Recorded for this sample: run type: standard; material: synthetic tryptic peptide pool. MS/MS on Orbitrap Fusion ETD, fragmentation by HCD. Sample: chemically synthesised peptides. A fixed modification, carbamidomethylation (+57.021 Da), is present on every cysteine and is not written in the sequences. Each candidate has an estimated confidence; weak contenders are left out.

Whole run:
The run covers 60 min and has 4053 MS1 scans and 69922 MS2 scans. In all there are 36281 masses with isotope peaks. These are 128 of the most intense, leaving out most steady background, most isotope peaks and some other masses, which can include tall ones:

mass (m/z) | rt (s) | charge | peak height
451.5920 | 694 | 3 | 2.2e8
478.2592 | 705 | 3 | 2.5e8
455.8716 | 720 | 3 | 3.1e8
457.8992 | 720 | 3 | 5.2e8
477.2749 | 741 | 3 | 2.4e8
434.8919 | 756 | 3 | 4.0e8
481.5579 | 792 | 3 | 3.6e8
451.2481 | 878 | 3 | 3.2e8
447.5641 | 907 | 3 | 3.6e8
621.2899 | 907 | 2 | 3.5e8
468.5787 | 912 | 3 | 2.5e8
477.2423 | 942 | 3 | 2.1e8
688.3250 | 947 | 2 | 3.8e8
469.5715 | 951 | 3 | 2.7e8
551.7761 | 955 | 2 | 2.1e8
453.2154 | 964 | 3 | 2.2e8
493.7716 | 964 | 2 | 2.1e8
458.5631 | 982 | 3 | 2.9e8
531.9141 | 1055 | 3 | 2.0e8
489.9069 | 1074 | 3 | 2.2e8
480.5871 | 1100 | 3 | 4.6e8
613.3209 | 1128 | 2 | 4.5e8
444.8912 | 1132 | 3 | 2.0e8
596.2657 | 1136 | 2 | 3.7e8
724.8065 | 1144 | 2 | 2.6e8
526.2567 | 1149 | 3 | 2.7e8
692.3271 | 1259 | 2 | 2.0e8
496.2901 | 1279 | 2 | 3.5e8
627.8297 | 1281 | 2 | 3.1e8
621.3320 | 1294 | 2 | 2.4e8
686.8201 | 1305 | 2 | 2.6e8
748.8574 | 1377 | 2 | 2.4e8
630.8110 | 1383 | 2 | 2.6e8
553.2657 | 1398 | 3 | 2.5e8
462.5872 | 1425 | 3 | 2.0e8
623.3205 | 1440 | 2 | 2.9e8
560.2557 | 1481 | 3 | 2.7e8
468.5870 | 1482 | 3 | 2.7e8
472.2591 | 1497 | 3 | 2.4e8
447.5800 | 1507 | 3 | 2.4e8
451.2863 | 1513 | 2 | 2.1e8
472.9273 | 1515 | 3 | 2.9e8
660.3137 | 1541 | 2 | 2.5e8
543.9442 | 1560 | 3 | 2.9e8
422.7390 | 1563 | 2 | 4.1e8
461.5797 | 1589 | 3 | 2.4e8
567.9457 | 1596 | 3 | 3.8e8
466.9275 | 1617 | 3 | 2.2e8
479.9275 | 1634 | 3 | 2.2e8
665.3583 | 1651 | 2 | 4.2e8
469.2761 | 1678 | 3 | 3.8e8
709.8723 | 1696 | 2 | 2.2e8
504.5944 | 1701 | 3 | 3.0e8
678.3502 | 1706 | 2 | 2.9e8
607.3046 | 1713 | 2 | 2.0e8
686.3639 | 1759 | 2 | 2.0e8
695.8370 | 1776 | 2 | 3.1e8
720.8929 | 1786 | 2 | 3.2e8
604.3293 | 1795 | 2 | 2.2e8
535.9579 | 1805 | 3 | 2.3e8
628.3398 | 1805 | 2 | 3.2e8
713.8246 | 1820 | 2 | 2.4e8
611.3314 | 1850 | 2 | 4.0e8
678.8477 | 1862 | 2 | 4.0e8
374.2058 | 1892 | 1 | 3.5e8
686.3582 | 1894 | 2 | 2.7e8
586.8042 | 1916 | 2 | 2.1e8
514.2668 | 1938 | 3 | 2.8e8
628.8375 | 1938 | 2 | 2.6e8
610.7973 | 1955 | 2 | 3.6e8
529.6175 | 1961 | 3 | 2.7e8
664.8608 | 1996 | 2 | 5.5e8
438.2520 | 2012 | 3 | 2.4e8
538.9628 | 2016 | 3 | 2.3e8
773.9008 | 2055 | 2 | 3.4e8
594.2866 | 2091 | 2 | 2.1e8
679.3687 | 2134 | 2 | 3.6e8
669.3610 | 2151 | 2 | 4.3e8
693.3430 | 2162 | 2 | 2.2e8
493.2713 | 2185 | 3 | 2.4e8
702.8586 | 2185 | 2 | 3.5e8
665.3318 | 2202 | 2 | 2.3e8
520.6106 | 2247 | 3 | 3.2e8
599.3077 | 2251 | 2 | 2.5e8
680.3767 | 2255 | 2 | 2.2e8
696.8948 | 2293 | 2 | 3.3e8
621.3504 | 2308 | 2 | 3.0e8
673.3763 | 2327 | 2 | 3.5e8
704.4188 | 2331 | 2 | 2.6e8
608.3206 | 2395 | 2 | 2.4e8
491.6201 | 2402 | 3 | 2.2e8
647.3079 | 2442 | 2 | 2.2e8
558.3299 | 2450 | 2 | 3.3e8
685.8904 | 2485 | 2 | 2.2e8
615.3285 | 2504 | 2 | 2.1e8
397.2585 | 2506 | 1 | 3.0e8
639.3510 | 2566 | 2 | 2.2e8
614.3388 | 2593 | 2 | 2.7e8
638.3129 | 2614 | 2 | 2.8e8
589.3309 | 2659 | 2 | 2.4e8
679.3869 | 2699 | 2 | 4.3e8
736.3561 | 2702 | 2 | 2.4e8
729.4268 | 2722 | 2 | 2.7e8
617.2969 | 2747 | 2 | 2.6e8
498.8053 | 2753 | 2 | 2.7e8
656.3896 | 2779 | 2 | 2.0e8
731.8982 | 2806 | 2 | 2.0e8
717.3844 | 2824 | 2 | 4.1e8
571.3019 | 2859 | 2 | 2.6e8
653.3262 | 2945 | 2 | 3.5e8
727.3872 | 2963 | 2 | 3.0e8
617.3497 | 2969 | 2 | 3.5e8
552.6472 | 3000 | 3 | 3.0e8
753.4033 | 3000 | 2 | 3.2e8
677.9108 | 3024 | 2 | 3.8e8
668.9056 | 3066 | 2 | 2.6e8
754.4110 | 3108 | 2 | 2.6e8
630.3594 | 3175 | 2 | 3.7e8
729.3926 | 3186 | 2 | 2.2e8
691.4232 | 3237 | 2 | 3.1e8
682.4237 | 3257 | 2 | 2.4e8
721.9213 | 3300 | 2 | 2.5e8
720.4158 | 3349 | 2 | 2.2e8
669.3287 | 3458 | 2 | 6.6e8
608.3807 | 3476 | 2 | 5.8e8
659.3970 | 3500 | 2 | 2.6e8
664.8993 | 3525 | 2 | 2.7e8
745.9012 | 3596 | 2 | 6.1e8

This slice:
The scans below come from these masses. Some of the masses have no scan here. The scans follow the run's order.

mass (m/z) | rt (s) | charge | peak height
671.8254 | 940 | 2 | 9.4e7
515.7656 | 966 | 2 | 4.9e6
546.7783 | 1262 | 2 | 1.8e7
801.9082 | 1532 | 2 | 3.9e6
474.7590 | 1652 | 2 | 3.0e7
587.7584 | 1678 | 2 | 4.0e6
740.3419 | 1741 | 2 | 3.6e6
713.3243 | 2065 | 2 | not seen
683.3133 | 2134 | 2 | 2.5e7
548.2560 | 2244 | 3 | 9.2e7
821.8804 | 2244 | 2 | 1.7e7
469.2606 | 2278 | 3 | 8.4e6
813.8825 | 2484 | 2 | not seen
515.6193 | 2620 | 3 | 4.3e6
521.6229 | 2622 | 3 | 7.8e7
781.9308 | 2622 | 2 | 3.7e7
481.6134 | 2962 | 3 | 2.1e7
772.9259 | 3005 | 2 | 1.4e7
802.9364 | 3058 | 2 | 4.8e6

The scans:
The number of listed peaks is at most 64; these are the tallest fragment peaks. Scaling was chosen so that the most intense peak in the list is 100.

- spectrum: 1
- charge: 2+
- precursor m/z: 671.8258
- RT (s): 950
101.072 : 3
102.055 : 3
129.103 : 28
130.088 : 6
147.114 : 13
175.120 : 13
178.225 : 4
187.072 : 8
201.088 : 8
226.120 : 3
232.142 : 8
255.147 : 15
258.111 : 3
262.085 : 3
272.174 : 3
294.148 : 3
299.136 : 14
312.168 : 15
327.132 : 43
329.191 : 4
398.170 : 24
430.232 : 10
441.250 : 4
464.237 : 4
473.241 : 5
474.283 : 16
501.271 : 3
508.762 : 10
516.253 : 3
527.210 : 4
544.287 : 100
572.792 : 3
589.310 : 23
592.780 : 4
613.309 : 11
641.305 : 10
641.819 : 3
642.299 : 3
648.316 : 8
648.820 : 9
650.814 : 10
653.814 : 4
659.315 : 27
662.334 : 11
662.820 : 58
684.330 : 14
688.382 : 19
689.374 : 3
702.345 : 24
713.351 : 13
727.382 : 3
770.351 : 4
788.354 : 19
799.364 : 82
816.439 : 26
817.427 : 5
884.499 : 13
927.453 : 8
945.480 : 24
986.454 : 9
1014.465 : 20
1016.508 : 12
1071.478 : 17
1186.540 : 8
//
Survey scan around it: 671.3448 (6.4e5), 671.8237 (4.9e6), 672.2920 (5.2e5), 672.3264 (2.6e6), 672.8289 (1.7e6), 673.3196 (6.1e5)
Fragment matches:
y1: 175.120
y2: 232.142
y4: 474.283
y5: 589.310
y6: 688.382
y7: 816.439
y8: 945.480
y8(2+): 473.241
y9: 1016.508
y9(2+): 508.762
y10(2+): 544.287
y11(2+): 572.792
b4: 327.132
b5: 398.170
b6: 527.210
y8-18(2+): 464.237
a1: 102.055
a4: 299.136
p-18(2+): 662.820
internal-AE: 201.088
internal-EQ: 258.111
imm Q: 101.072
y6+i: 689.374
Proposed peptide: ES[Dehydrated]GAAEQVDNKGR
Confidence in the match: 45%
Lower-ranked matches: E[Dehydrated]SGAAEQVDNKGR, 40%
The fragments leave the site open.

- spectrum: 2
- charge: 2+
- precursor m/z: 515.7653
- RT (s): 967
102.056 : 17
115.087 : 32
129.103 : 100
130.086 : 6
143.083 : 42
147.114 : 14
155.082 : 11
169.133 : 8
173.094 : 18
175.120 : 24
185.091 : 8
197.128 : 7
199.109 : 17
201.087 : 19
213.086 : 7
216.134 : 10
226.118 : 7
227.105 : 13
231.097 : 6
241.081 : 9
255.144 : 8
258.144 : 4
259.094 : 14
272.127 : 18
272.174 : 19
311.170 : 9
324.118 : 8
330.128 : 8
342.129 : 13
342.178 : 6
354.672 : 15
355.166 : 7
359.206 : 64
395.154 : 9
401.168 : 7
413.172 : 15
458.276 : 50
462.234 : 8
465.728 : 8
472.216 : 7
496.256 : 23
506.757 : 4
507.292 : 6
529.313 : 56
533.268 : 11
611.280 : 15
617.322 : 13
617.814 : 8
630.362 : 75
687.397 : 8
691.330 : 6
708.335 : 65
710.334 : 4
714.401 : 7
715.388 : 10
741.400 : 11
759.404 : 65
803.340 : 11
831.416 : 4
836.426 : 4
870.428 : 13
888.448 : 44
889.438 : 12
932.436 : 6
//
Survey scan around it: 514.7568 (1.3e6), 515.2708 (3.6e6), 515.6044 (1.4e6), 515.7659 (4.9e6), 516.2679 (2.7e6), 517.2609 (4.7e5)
Fragment matches:
y1: 175.120
y2: 272.174
y3: 359.206
y4: 458.276
y5: 529.313
y6: 630.362
y7: 759.404
y8: 888.448
b2: 143.083
b3: 272.127
b4: 401.168
y2-17: 255.144
y3-17: 342.178
y7-18: 741.400
a2: 115.087
p-18(2+): 506.757
internal-TA-18: 155.082
internal-TA: 173.094
internal-SP: 185.091
internal-AE: 201.087
internal-ET-18: 213.086
internal-ET: 231.097
internal-EE-18: 241.081
internal-AVS: 258.144
internal-EE: 259.094
internal-AEE: 330.128
imm E: 102.056
y8+i: 889.438
Proposed peptide: AAEETAVSPR
Confidence in the match: 99%

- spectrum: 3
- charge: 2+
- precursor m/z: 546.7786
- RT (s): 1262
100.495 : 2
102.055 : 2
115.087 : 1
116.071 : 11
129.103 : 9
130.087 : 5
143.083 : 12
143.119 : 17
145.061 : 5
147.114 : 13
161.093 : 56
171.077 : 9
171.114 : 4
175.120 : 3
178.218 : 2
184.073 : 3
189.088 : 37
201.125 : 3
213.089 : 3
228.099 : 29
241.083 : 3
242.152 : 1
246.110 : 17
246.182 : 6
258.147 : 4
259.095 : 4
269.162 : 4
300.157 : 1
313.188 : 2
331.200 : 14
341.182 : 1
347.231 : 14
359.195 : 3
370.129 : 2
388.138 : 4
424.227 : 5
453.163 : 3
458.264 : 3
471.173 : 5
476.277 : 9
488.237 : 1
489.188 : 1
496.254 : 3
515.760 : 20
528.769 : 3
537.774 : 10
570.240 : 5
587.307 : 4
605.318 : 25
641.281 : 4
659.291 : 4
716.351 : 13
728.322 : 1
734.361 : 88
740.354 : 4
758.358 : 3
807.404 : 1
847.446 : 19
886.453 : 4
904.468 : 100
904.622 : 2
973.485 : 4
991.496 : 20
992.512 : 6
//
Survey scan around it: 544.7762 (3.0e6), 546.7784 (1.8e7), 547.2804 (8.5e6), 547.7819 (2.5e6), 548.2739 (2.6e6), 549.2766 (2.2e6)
Fragment matches:
y1: 147.114
y2: 246.182
y3: 347.231
y4: 476.277
y5: 605.318
y6: 734.361
y7: 847.446
y7(2+): 424.227
y8: 904.468
y9: 991.496
y9(2+): 496.254
b2: 189.088
b3: 246.110
b4: 359.195
b5: 488.237
y1-18: 129.103
y1-17: 130.087
y4-18: 458.264
y5-18: 587.307
y6-18: 716.351
y8-18: 886.453
y9-18: 973.485
b2-18: 171.077
b3-18: 228.099
b4-18: 341.182
a2: 161.093
a4: 331.200
p-18(2+): 537.774
internal-GI-28: 143.119
internal-SG: 145.061
internal-GI: 171.114
internal-TV: 201.125
internal-EE-18: 241.083
internal-SGI: 258.147
internal-EE: 259.095
internal-GIE: 300.157
internal-EEE-18: 370.129
internal-EEE: 388.138
internal-EEET: 489.188
imm E: 102.055
y9+i: 992.512
Proposed peptide: TSGIEEETVK
Confidence in the match: 99%

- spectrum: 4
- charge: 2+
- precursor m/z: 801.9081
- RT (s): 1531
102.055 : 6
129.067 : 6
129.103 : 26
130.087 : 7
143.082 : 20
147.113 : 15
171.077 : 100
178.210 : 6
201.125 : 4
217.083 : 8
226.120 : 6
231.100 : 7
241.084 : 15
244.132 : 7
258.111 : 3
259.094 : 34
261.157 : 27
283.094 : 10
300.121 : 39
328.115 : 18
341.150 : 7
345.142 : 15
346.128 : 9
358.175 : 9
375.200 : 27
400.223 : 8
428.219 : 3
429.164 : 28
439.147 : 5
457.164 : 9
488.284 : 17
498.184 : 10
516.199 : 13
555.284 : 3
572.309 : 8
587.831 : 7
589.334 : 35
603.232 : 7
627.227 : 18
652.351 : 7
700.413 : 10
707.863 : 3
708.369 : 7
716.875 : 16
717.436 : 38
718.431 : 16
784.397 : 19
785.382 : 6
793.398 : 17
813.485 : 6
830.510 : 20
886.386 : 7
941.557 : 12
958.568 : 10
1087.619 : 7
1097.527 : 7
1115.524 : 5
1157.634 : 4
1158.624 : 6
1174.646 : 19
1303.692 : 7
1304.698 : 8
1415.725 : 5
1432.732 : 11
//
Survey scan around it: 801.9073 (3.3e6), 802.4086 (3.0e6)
Fragment matches:
y1: 147.113
y2: 261.157
y3: 375.200
y4: 488.284
y5: 589.334
y6: 717.436
y7: 830.510
y8: 958.568
y9: 1087.619
y10: 1174.646
y10(2+): 587.831
y11: 1303.692
y11(2+): 652.351
y12: 1432.732
y12(2+): 716.875
b1: 171.077
b2: 300.121
b3: 429.164
b4: 516.199
b7: 886.386
b9: 1115.524
y1-18: 129.103
y1-17: 130.087
y2-17: 244.132
y3-17: 358.175
y5-17: 572.309
y6-17: 700.413
y7-17: 813.485
y8-17: 941.557
y10-17: 1157.634
y12-17: 1415.725
y12-18(2+): 707.863
y12-17(2+): 708.369
b2-17: 283.094
b4-18: 498.184
b5-18: 627.227
b9-18: 1097.527
a1: 143.082
p-17(2+): 793.398
internal-ES: 217.083
internal-EE-28: 231.100
internal-EE-18: 241.084
internal-EQ: 258.111
internal-EE: 259.094
internal-EES-18: 328.115
internal-SEQ: 345.142
internal-EES: 346.128
imm E: 102.055
y6+i: 718.431
y11+i: 1304.698
Proposed peptide: [Acetyl]-QEESEQIKTLNNK
Confidence in the match: 90%

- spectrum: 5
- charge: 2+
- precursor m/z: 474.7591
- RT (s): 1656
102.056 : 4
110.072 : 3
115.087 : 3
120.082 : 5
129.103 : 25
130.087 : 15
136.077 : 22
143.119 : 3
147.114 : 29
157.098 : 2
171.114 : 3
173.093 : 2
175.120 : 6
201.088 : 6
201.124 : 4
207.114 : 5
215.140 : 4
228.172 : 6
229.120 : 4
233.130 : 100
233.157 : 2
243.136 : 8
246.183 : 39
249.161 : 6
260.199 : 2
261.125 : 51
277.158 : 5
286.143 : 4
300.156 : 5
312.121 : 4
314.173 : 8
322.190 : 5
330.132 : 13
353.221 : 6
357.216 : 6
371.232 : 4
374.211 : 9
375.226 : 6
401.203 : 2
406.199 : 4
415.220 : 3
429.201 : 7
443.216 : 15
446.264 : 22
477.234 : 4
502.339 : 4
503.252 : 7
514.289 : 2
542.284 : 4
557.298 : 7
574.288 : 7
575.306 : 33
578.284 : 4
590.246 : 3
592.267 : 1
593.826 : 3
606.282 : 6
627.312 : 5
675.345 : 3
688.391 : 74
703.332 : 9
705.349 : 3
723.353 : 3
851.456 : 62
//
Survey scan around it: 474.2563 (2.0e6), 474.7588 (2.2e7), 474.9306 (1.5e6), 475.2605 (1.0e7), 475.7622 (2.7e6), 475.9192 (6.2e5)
Fragment matches:
y1: 147.114
y2: 246.183
y3: 375.226
y4: 446.264
y5: 575.306
y6: 688.391
y7: 851.456
b2: 261.125
b3: 374.211
b4: 503.252
b5: 574.288
b6: 703.332
y1-18: 129.103
y1-17: 130.087
y2-18: 228.172
y3-18: 357.216
y5-18: 557.298
a2: 233.130
a6: 675.345
internal-EA-28: 173.093
internal-EA: 201.088
internal-EV-28: 201.124
internal-IE-28: 215.140
internal-EV: 229.120
internal-IE: 243.136
internal-YI-28: 249.161
internal-YI: 277.158
internal-AEV: 300.156
internal-EAE-18: 312.121
internal-IEA: 314.173
internal-EAE: 330.132
internal-YIE: 406.199
internal-EAEV: 429.201
internal-IEAE: 443.216
internal-YIEA: 477.234
imm E: 102.056
imm Y: 136.077
Proposed peptide: PYIEAEVK
Confidence in the match: 99%

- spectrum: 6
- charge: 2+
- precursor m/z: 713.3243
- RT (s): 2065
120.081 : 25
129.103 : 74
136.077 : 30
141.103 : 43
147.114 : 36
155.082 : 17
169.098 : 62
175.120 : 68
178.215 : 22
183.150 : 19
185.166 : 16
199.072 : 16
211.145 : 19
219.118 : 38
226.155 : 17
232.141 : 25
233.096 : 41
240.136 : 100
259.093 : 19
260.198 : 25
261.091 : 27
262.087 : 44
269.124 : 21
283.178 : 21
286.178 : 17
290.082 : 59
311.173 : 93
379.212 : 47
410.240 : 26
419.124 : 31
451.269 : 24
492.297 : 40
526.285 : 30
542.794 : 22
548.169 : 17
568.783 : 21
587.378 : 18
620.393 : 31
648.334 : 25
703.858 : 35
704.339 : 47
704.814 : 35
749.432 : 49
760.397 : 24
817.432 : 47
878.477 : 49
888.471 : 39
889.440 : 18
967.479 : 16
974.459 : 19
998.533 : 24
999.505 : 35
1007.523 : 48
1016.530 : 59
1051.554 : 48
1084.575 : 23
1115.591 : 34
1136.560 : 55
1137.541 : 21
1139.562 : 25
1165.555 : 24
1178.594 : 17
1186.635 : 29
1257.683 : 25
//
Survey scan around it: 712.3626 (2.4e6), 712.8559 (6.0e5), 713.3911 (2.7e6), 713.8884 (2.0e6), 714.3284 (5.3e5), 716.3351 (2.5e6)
Fragment matches:
y1: 175.120
y2: 232.141
y3: 379.212
y4: 492.297
y5: 620.393
y6: 749.432
y7: 878.477
y8: 1007.523
y9: 1136.560
y9(2+): 568.783
b2: 290.082
b3: 419.124
b4: 548.169
a2: 262.087
p-17(2+): 704.814
imm F: 120.081
Proposed peptide: CEEEEEKIFGR
Confidence in the match: 99%

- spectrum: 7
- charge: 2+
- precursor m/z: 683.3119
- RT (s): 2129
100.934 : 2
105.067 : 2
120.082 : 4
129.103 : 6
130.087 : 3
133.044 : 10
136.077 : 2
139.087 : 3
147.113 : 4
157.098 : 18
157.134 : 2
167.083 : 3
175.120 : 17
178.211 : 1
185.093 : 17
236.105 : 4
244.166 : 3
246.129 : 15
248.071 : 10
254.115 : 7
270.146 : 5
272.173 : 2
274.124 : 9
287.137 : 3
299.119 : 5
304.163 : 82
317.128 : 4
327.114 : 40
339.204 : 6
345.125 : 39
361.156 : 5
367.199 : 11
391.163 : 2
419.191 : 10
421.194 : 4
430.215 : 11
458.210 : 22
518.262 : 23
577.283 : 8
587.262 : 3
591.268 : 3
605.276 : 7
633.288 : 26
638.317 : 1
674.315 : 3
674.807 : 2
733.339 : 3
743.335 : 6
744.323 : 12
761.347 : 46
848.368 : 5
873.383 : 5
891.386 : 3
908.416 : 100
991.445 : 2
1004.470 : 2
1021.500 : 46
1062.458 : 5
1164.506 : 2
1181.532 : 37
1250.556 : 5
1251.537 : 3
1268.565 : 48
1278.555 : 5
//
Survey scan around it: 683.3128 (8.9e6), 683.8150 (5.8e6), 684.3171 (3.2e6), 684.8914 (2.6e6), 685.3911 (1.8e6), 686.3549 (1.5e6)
Fragment matches:
y1: 175.120
y2: 304.163
y3: 419.191
y4: 518.262
y5: 633.288
y6: 761.347
y7: 908.416
y8: 1021.500
y9: 1181.532
y9(2+): 591.268
y10: 1268.565
b2: 185.093
b3: 345.125
b4: 458.210
b5: 605.276
b6: 733.339
b7: 848.368
b9: 1062.458
y2-17: 287.137
y6-18: 743.335
y6-17: 744.323
y7-17: 891.386
y8-17: 1004.470
y9-17: 1164.506
y10-18: 1250.556
y10-17: 1251.537
b2-18: 167.083
b3-18: 327.114
b5-18: 587.262
a2: 157.098
a3: 317.128
a4: 430.215
a5: 577.283
internal-CL-28: 246.129
internal-SC: 248.071
internal-CL: 274.124
internal-SCL: 361.156
internal-FQD: 391.163
internal-CLF: 421.194
imm F: 120.082
imm C(cam): 133.044
Proposed peptide: PSCLFQDVDER
Confidence in the match: 99%

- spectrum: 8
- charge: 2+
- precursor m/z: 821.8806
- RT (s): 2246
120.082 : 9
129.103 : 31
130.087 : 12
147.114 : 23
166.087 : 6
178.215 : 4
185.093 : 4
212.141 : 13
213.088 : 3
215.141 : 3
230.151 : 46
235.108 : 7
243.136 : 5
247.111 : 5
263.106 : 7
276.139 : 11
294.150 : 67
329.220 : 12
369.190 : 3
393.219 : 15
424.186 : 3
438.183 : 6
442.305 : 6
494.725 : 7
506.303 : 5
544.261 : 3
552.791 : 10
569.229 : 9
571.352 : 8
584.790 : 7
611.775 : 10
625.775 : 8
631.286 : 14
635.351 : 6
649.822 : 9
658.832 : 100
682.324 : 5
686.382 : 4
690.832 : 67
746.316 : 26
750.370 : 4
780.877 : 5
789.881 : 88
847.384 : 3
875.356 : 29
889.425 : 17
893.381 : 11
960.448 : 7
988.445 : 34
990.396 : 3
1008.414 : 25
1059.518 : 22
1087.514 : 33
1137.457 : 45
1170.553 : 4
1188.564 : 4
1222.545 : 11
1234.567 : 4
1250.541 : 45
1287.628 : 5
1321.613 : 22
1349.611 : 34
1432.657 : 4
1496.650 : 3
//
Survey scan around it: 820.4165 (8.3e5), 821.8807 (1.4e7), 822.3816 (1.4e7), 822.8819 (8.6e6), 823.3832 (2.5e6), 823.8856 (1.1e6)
Fragment matches:
y1: 147.114
y2: 294.150
y3: 393.219
y4: 506.303
y5: 635.351
y6: 750.370
y9(2+): 584.790
y11(2+): 690.832
b2: 263.106
b5: 631.286
b7: 893.381
b8: 1008.414
b9: 1137.457
b9(2+): 569.229
b10: 1250.541
b10(2+): 625.775
b11: 1349.611
b12: 1496.650
y1-18: 129.103
y1-17: 130.087
y2-64: 230.151
y2-18: 276.139
y3-64: 329.220
y4-64: 442.305
y5-64: 571.352
y6-64: 686.382
y7-18: 847.384
y9-64(2+): 552.791
y11-64(2+): 658.832
y11-17(2+): 682.324
b8-18: 990.396
b12-64: 1432.657
a2: 235.108
a10: 1222.545
a11: 1321.613
p-64(2+): 789.881
internal-DP-28: 185.093
internal-DP: 213.088
internal-EL-28: 215.141
internal-EL: 243.136
internal-VM[Oxidation]: 247.111
internal-PDR: 369.190
internal-PDRFDD: 746.316
imm F: 120.082
Proposed peptide: FDPDRFDDELVM[Oxidation]K
Confidence in the match: 99%

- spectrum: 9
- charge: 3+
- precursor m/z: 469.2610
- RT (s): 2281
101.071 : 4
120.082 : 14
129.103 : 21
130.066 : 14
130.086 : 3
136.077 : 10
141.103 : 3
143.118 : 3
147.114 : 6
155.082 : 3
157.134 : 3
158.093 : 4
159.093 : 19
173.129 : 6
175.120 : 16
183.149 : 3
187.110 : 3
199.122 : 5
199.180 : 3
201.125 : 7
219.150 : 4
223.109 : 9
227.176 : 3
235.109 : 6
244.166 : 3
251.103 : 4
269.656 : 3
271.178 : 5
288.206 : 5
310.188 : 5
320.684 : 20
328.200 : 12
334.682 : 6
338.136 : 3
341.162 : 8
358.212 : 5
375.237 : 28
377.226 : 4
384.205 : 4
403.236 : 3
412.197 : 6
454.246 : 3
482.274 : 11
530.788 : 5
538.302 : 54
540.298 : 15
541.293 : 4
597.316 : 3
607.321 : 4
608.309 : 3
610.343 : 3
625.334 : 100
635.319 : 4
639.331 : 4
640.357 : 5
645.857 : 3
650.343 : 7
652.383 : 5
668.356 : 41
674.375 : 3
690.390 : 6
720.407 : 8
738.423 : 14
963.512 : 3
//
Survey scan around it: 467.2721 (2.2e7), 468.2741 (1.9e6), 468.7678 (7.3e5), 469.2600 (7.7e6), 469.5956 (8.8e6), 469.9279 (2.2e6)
Fragment matches:
y1: 175.120
y2: 288.206
y3: 375.237
y4: 538.302
y4(2+): 269.656
y5: 625.334
y6: 738.423
b4: 328.200
b6: 482.274
b7: 668.356
b7(2+): 334.682
y1-17: 158.093
y2-17: 271.178
y3-17: 358.212
y5-18: 607.321
y5-17: 608.309
y6-18: 720.407
y8-18: 963.512
y9-18(2+): 530.788
b3-18(2+): 120.082
b4-18: 310.188
b7-18: 650.343
a2: 101.071
a7: 640.357
internal-PG: 155.082
internal-LS-28: 173.129
internal-LS: 201.125
internal-SY-28: 223.109
internal-SY: 251.103
internal-SYS: 338.136
internal-PGW: 341.162
internal-APGW: 412.197
internal-PGWL: 454.246
imm Y: 136.077
imm W: 159.093
Proposed peptide: GAKAPGWLSYSLR
Confidence in the match: 99%

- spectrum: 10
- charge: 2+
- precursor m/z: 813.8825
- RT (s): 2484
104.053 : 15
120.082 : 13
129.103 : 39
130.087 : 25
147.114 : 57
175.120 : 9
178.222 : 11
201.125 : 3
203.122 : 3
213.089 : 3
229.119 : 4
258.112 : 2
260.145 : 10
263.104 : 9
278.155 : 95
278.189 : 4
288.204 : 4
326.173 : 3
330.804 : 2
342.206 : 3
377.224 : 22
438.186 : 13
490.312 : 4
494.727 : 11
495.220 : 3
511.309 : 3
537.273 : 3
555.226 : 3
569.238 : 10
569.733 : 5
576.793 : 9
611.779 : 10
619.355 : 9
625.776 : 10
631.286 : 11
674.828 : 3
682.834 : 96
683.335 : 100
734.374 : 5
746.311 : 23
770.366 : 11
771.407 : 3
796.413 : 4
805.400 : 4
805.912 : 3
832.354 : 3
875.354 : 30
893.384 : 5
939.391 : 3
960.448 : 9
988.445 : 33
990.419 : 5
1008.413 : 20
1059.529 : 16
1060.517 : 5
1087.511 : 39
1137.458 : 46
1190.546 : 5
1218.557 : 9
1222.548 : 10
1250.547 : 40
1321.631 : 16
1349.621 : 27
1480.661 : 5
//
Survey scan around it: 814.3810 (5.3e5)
Relative to scan 8, this peptide measures about 16.00 Da lighter. Recurring here: scan 8's b7, b8, b9, b9(2+), b10, b10(2+), b11 and y1. Shifted by that mass: that scan's b12 to 1480.661, y2 to 278.155, y3 to 377.224, y4 to 490.312, y5 to 619.355.
Fragment matches:
y1: 147.114
y2: 278.155
y3: 377.224
y4: 490.312
y5: 619.355
y6: 734.374
y9(2+): 576.793
y11(2+): 682.834
b2: 263.104
b5: 631.286
b7: 893.384
b8: 1008.413
b9: 1137.458
b9(2+): 569.238
b10: 1250.547
b10(2+): 625.776
b11: 1349.621
b12: 1480.661
y1-18: 129.103
y1-17: 130.087
y2-18: 260.145
b7-18(2+): 438.186
a10: 1222.548
a11: 1321.631
internal-DP: 213.089
internal-ELV: 342.206
internal-PDRFDD: 746.311
imm M: 104.053
imm F: 120.082
b9(2+)+i: 569.733
y11(2+)+i: 683.335
Proposed peptide: FDPDRFDDELVMK
Confidence in the match: 99%

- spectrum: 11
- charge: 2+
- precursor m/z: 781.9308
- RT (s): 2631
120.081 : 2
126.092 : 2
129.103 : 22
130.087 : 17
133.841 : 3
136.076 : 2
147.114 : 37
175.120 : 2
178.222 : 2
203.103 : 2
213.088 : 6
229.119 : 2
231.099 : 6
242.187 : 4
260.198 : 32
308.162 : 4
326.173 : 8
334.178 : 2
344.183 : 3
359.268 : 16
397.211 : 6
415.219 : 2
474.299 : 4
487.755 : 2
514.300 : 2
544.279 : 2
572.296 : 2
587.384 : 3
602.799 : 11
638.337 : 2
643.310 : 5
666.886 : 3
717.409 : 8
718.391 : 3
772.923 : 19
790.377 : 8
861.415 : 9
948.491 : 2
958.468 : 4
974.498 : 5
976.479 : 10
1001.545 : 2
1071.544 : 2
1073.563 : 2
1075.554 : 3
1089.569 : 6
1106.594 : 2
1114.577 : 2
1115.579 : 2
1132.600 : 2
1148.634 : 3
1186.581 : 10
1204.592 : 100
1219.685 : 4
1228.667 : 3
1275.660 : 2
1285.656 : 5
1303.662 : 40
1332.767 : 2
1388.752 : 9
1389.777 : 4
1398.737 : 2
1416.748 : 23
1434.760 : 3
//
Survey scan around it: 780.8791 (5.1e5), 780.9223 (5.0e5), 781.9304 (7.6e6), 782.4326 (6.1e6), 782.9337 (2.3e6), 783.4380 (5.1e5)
Fragment matches:
y1: 147.114
y2: 260.198
y3: 359.268
y4: 474.299
y5: 587.384
y9: 1148.634
y10: 1219.685
y11: 1332.767
y11(2+): 666.886
y12(2+): 717.409
b2: 231.099
b3: 344.183
b4: 415.219
b6: 718.391
b8: 976.479
b9: 1089.569
b10: 1204.592
b10(2+): 602.799
b11: 1303.662
b12: 1416.748
y1-18: 129.103
y1-17: 130.087
y2-18: 242.187
b2-18: 213.088
b3-18: 326.173
b4-18: 397.211
b5-18: 544.279
b8-18: 958.468
b9-18: 1071.544
b10-18: 1186.581
b11-18: 1285.656
b12-18: 1398.737
a2: 203.103
a8: 948.491
a11: 1275.660
a12: 1388.752
p-18(2+): 772.923
internal-LD: 229.119
imm F: 120.081
a12+i: 1389.777
Proposed peptide: ETLAFREELDVLK
Confidence in the match: 99%

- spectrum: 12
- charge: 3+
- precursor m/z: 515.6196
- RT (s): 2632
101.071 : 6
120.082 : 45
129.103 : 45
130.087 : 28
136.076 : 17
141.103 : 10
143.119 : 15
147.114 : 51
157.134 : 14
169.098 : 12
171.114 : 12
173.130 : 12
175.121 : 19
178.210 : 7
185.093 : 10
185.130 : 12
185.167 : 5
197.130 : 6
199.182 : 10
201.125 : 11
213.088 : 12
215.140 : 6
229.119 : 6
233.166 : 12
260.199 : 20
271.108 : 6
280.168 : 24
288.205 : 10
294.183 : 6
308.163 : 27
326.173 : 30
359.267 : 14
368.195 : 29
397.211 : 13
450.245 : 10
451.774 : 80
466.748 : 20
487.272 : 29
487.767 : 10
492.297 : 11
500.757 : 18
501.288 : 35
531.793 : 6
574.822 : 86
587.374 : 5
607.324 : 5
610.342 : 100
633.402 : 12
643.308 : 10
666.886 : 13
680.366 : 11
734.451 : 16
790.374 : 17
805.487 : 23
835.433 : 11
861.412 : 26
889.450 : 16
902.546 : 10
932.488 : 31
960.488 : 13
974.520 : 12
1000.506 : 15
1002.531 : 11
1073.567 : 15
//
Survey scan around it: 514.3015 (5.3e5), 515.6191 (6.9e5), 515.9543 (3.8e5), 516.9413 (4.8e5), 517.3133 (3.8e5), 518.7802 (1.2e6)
Fragment matches:
y1: 147.114
y2: 260.199
y3: 359.267
y5: 587.374
y8(2+): 501.288
y9(2+): 574.822
y10(2+): 610.342
y11(2+): 666.886
b2: 213.088
b3: 326.173
b4: 397.211
y1-18: 129.103
y1-17: 130.087
b3-18: 308.163
a2: 185.093
internal-LA-28: 157.134
internal-LA: 185.130
internal-T[Dehydrated]L: 197.130
internal-LD-28: 201.125
internal-LD: 229.119
imm F: 120.082
Proposed peptide: ET[Dehydrated]LAFREELDVLK
Confidence in the match: 45%
Lower-ranked matches: E[Dehydrated]TLAFREELDVLK, 45%
The fragments leave the site open.

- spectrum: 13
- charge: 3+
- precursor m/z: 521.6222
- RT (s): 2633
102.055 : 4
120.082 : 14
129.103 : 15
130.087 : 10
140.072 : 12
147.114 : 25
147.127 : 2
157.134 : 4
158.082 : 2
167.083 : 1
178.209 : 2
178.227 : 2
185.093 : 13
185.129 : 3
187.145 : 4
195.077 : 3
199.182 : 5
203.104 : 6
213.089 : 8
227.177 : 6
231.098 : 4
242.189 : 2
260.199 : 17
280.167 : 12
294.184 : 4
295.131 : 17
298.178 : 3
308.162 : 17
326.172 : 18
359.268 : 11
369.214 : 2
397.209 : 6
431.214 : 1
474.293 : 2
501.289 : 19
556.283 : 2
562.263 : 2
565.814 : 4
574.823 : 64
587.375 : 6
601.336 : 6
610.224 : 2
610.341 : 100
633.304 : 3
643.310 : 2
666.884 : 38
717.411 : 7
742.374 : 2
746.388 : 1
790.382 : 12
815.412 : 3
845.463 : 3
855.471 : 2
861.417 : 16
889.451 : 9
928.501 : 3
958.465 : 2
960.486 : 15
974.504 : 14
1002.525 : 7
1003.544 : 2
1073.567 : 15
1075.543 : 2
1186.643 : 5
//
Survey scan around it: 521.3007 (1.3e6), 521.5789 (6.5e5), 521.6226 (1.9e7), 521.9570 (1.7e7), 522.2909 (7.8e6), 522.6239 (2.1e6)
The same neutral mass as scan 11, in a different charge state and at about the same time. Shared peaks include that scan's b2, y1, y2, y3, y4, y5, y11(2+) and y12(2+).
Fragment matches:
y1: 147.114
y2: 260.199
y3: 359.268
y4: 474.293
y5: 587.375
y7: 845.463
y8(2+): 501.289
y9(2+): 574.823
y10(2+): 610.341
y11(2+): 666.884
y12(2+): 717.411
b2: 231.098
y1-18: 129.103
y1-17: 130.087
y2-18: 242.189
y9-18(2+): 565.814
y10-18(2+): 601.336
b2-18: 213.089
b3-18: 326.172
b4-18: 397.209
b8-18: 958.465
a1: 102.055
a2: 203.104
internal-LA-28: 157.134
internal-LA: 185.129
internal-FREE: 562.263
imm F: 120.082
Proposed peptide: ETLAFREELDVLK
Confidence in the match: 99%

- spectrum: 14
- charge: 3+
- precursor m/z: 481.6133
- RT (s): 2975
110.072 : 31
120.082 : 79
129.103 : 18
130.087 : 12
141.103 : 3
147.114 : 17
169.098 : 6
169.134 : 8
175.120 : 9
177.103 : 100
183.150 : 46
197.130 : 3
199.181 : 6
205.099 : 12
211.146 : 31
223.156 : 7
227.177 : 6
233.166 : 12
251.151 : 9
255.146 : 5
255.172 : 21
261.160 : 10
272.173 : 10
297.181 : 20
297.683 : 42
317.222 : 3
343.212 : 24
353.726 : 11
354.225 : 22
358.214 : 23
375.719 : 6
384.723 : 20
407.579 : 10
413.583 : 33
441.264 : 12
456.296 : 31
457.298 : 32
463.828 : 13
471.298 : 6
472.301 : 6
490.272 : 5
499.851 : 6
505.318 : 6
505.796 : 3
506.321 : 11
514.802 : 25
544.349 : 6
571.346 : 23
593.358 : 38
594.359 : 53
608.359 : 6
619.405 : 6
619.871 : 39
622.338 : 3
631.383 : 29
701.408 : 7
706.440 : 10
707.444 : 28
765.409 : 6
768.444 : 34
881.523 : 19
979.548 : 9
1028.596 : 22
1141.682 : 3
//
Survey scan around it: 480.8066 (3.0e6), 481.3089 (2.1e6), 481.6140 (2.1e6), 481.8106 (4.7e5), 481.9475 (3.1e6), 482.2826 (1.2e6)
Fragment matches:
y1: 147.114
y3: 317.222
y5: 544.349
y6: 631.383
y7: 768.444
y7(2+): 384.723
y8: 881.523
y8(2+): 441.264
y9: 1028.596
y9(2+): 514.802
y10: 1141.682
y10(2+): 571.346
y11(2+): 619.871
y11(3+): 413.583
b2: 205.099
y1-18: 129.103
y1-17: 130.087
y7-18(2+): 375.719
y9-18(2+): 505.796
a2: 177.103
internal-PL-28: 183.150
internal-PL: 211.146
internal-LH-28: 223.156
internal-LF-28: 233.166
internal-LH: 251.151
internal-LF: 261.160
internal-FPL: 358.214
internal-PLFL: 471.298
internal-PLFLH: 608.359
imm H: 110.072
imm F: 120.082
Proposed peptide: GFPLFLHSNLGLK
Confidence in the match: 99%

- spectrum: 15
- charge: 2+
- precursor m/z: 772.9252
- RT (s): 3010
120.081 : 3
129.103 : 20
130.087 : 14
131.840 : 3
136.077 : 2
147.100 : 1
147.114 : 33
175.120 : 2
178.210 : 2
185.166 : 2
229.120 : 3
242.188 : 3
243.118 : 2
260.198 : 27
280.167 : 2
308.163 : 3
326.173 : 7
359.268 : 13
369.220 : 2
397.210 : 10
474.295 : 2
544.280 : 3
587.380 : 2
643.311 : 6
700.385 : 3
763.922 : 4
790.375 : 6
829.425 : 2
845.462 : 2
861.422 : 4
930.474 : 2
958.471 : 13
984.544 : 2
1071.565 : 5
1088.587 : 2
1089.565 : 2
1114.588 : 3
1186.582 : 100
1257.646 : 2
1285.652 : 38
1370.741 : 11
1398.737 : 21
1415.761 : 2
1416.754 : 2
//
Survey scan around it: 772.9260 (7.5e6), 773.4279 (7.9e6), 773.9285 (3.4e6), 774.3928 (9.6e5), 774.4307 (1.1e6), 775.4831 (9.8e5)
Relative to scan 13, this peptide measures about 18.01 Da lighter. Recurring here: that scan's y1, y2, y3, y4, y5 and y7.
Fragment matches:
y1: 147.114
y2: 260.198
y3: 359.268
y4: 474.295
y5: 587.380
y7: 845.462
b3: 326.173
b4: 397.210
b5: 544.280
b6: 700.385
b7: 829.425
b8: 958.471
b10: 1186.582
b11: 1285.652
b12: 1398.737
y1-18: 129.103
y1-17: 130.087
y2-18: 242.188
y8-17: 984.544
b3-18: 308.163
a4: 369.220
a8: 930.474
a11: 1257.646
a12: 1370.741
p-18(2+): 763.922
internal-LD: 229.120
imm F: 120.081
Proposed peptide: ET[Dehydrated]LAFREELDVLK
Confidence in the match: 50%
Lower-ranked matches: E[Dehydrated]TLAFREELDVLK, 35%
The fragments leave the site open.

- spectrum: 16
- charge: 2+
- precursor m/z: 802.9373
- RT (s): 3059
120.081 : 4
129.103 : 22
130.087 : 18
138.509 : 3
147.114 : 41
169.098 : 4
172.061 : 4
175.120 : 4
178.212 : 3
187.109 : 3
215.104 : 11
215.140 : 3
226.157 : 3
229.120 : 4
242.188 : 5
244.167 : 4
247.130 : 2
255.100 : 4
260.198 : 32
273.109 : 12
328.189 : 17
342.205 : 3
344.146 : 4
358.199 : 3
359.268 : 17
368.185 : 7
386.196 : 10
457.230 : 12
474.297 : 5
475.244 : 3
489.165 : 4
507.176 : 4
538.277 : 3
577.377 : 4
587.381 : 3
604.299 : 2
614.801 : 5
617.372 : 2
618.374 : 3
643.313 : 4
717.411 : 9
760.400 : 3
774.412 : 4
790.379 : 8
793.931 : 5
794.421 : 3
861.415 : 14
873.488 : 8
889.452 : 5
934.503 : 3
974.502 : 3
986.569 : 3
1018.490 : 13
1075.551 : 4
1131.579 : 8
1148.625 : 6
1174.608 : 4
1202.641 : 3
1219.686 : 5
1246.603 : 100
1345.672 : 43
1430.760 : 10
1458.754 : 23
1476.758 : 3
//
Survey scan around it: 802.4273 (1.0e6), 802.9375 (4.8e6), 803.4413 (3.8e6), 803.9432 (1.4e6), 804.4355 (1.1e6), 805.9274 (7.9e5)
Compared with scan 11, the neutral mass is about 42.01 Da heavier. Recurring here: scan 11's y1, y2, y3, y4, y5, y9, y10 and y12(2+). Moved by the same mass: scan 11's b2 to 273.109, b3 to 386.196, b4 to 457.230, b6 to 760.400, b8 to 1018.490.
Fragment matches:
y1: 147.114
y2: 260.198
y3: 359.268
y4: 474.297
y5: 587.381
y9: 1148.625
y10: 1219.686
y12(2+): 717.411
b1: 172.061
b2: 273.109
b3: 386.196
b4: 457.230
b5: 604.299
b6: 760.400
b7: 889.452
b8: 1018.490
b9: 1131.579
b10: 1246.603
b11: 1345.672
b12: 1458.754
y1-18: 129.103
y1-17: 130.087
y2-18: 242.188
y10-17: 1202.641
b2-18: 255.100
b3-18: 368.185
b10-18(2+): 614.801
a3: 358.199
a12: 1430.760
p-18(2+): 793.931
p-17(2+): 794.421
internal-DV-28: 187.109
internal-DV: 215.104
internal-TL: 215.140
internal-LD: 229.120
internal-LDV: 328.189
imm F: 120.081
Proposed peptide: [Acetyl]-ETLAFREELDVLK
Confidence in the match: 90%

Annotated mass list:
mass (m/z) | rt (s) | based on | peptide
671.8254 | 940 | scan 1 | ES[Dehydrated]GAAEQVDNKGR (site uncertain)
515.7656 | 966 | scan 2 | AAEETAVSPR
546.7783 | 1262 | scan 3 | TSGIEEETVK
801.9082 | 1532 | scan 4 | [Acetyl]-QEESEQIKTLNNK
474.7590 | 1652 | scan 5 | PYIEAEVK
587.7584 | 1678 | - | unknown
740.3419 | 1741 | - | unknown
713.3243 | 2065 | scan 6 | CEEEEEKIFGR
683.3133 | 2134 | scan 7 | PSCLFQDVDER
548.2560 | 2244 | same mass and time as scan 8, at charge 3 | FDPDRFDDELVM[Oxidation]K
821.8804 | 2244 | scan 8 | FDPDRFDDELVM[Oxidation]K
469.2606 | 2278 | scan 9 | GAKAPGWLSYSLR
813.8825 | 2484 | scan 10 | FDPDRFDDELVMK
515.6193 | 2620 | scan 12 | ET[Dehydrated]LAFREELDVLK (site uncertain)
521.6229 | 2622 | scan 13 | ETLAFREELDVLK
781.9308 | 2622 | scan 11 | ETLAFREELDVLK
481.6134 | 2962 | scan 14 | GFPLFLHSNLGLK
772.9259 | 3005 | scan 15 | ET[Dehydrated]LAFREELDVLK (site uncertain)
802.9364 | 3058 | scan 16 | [Acetyl]-ETLAFREELDVLK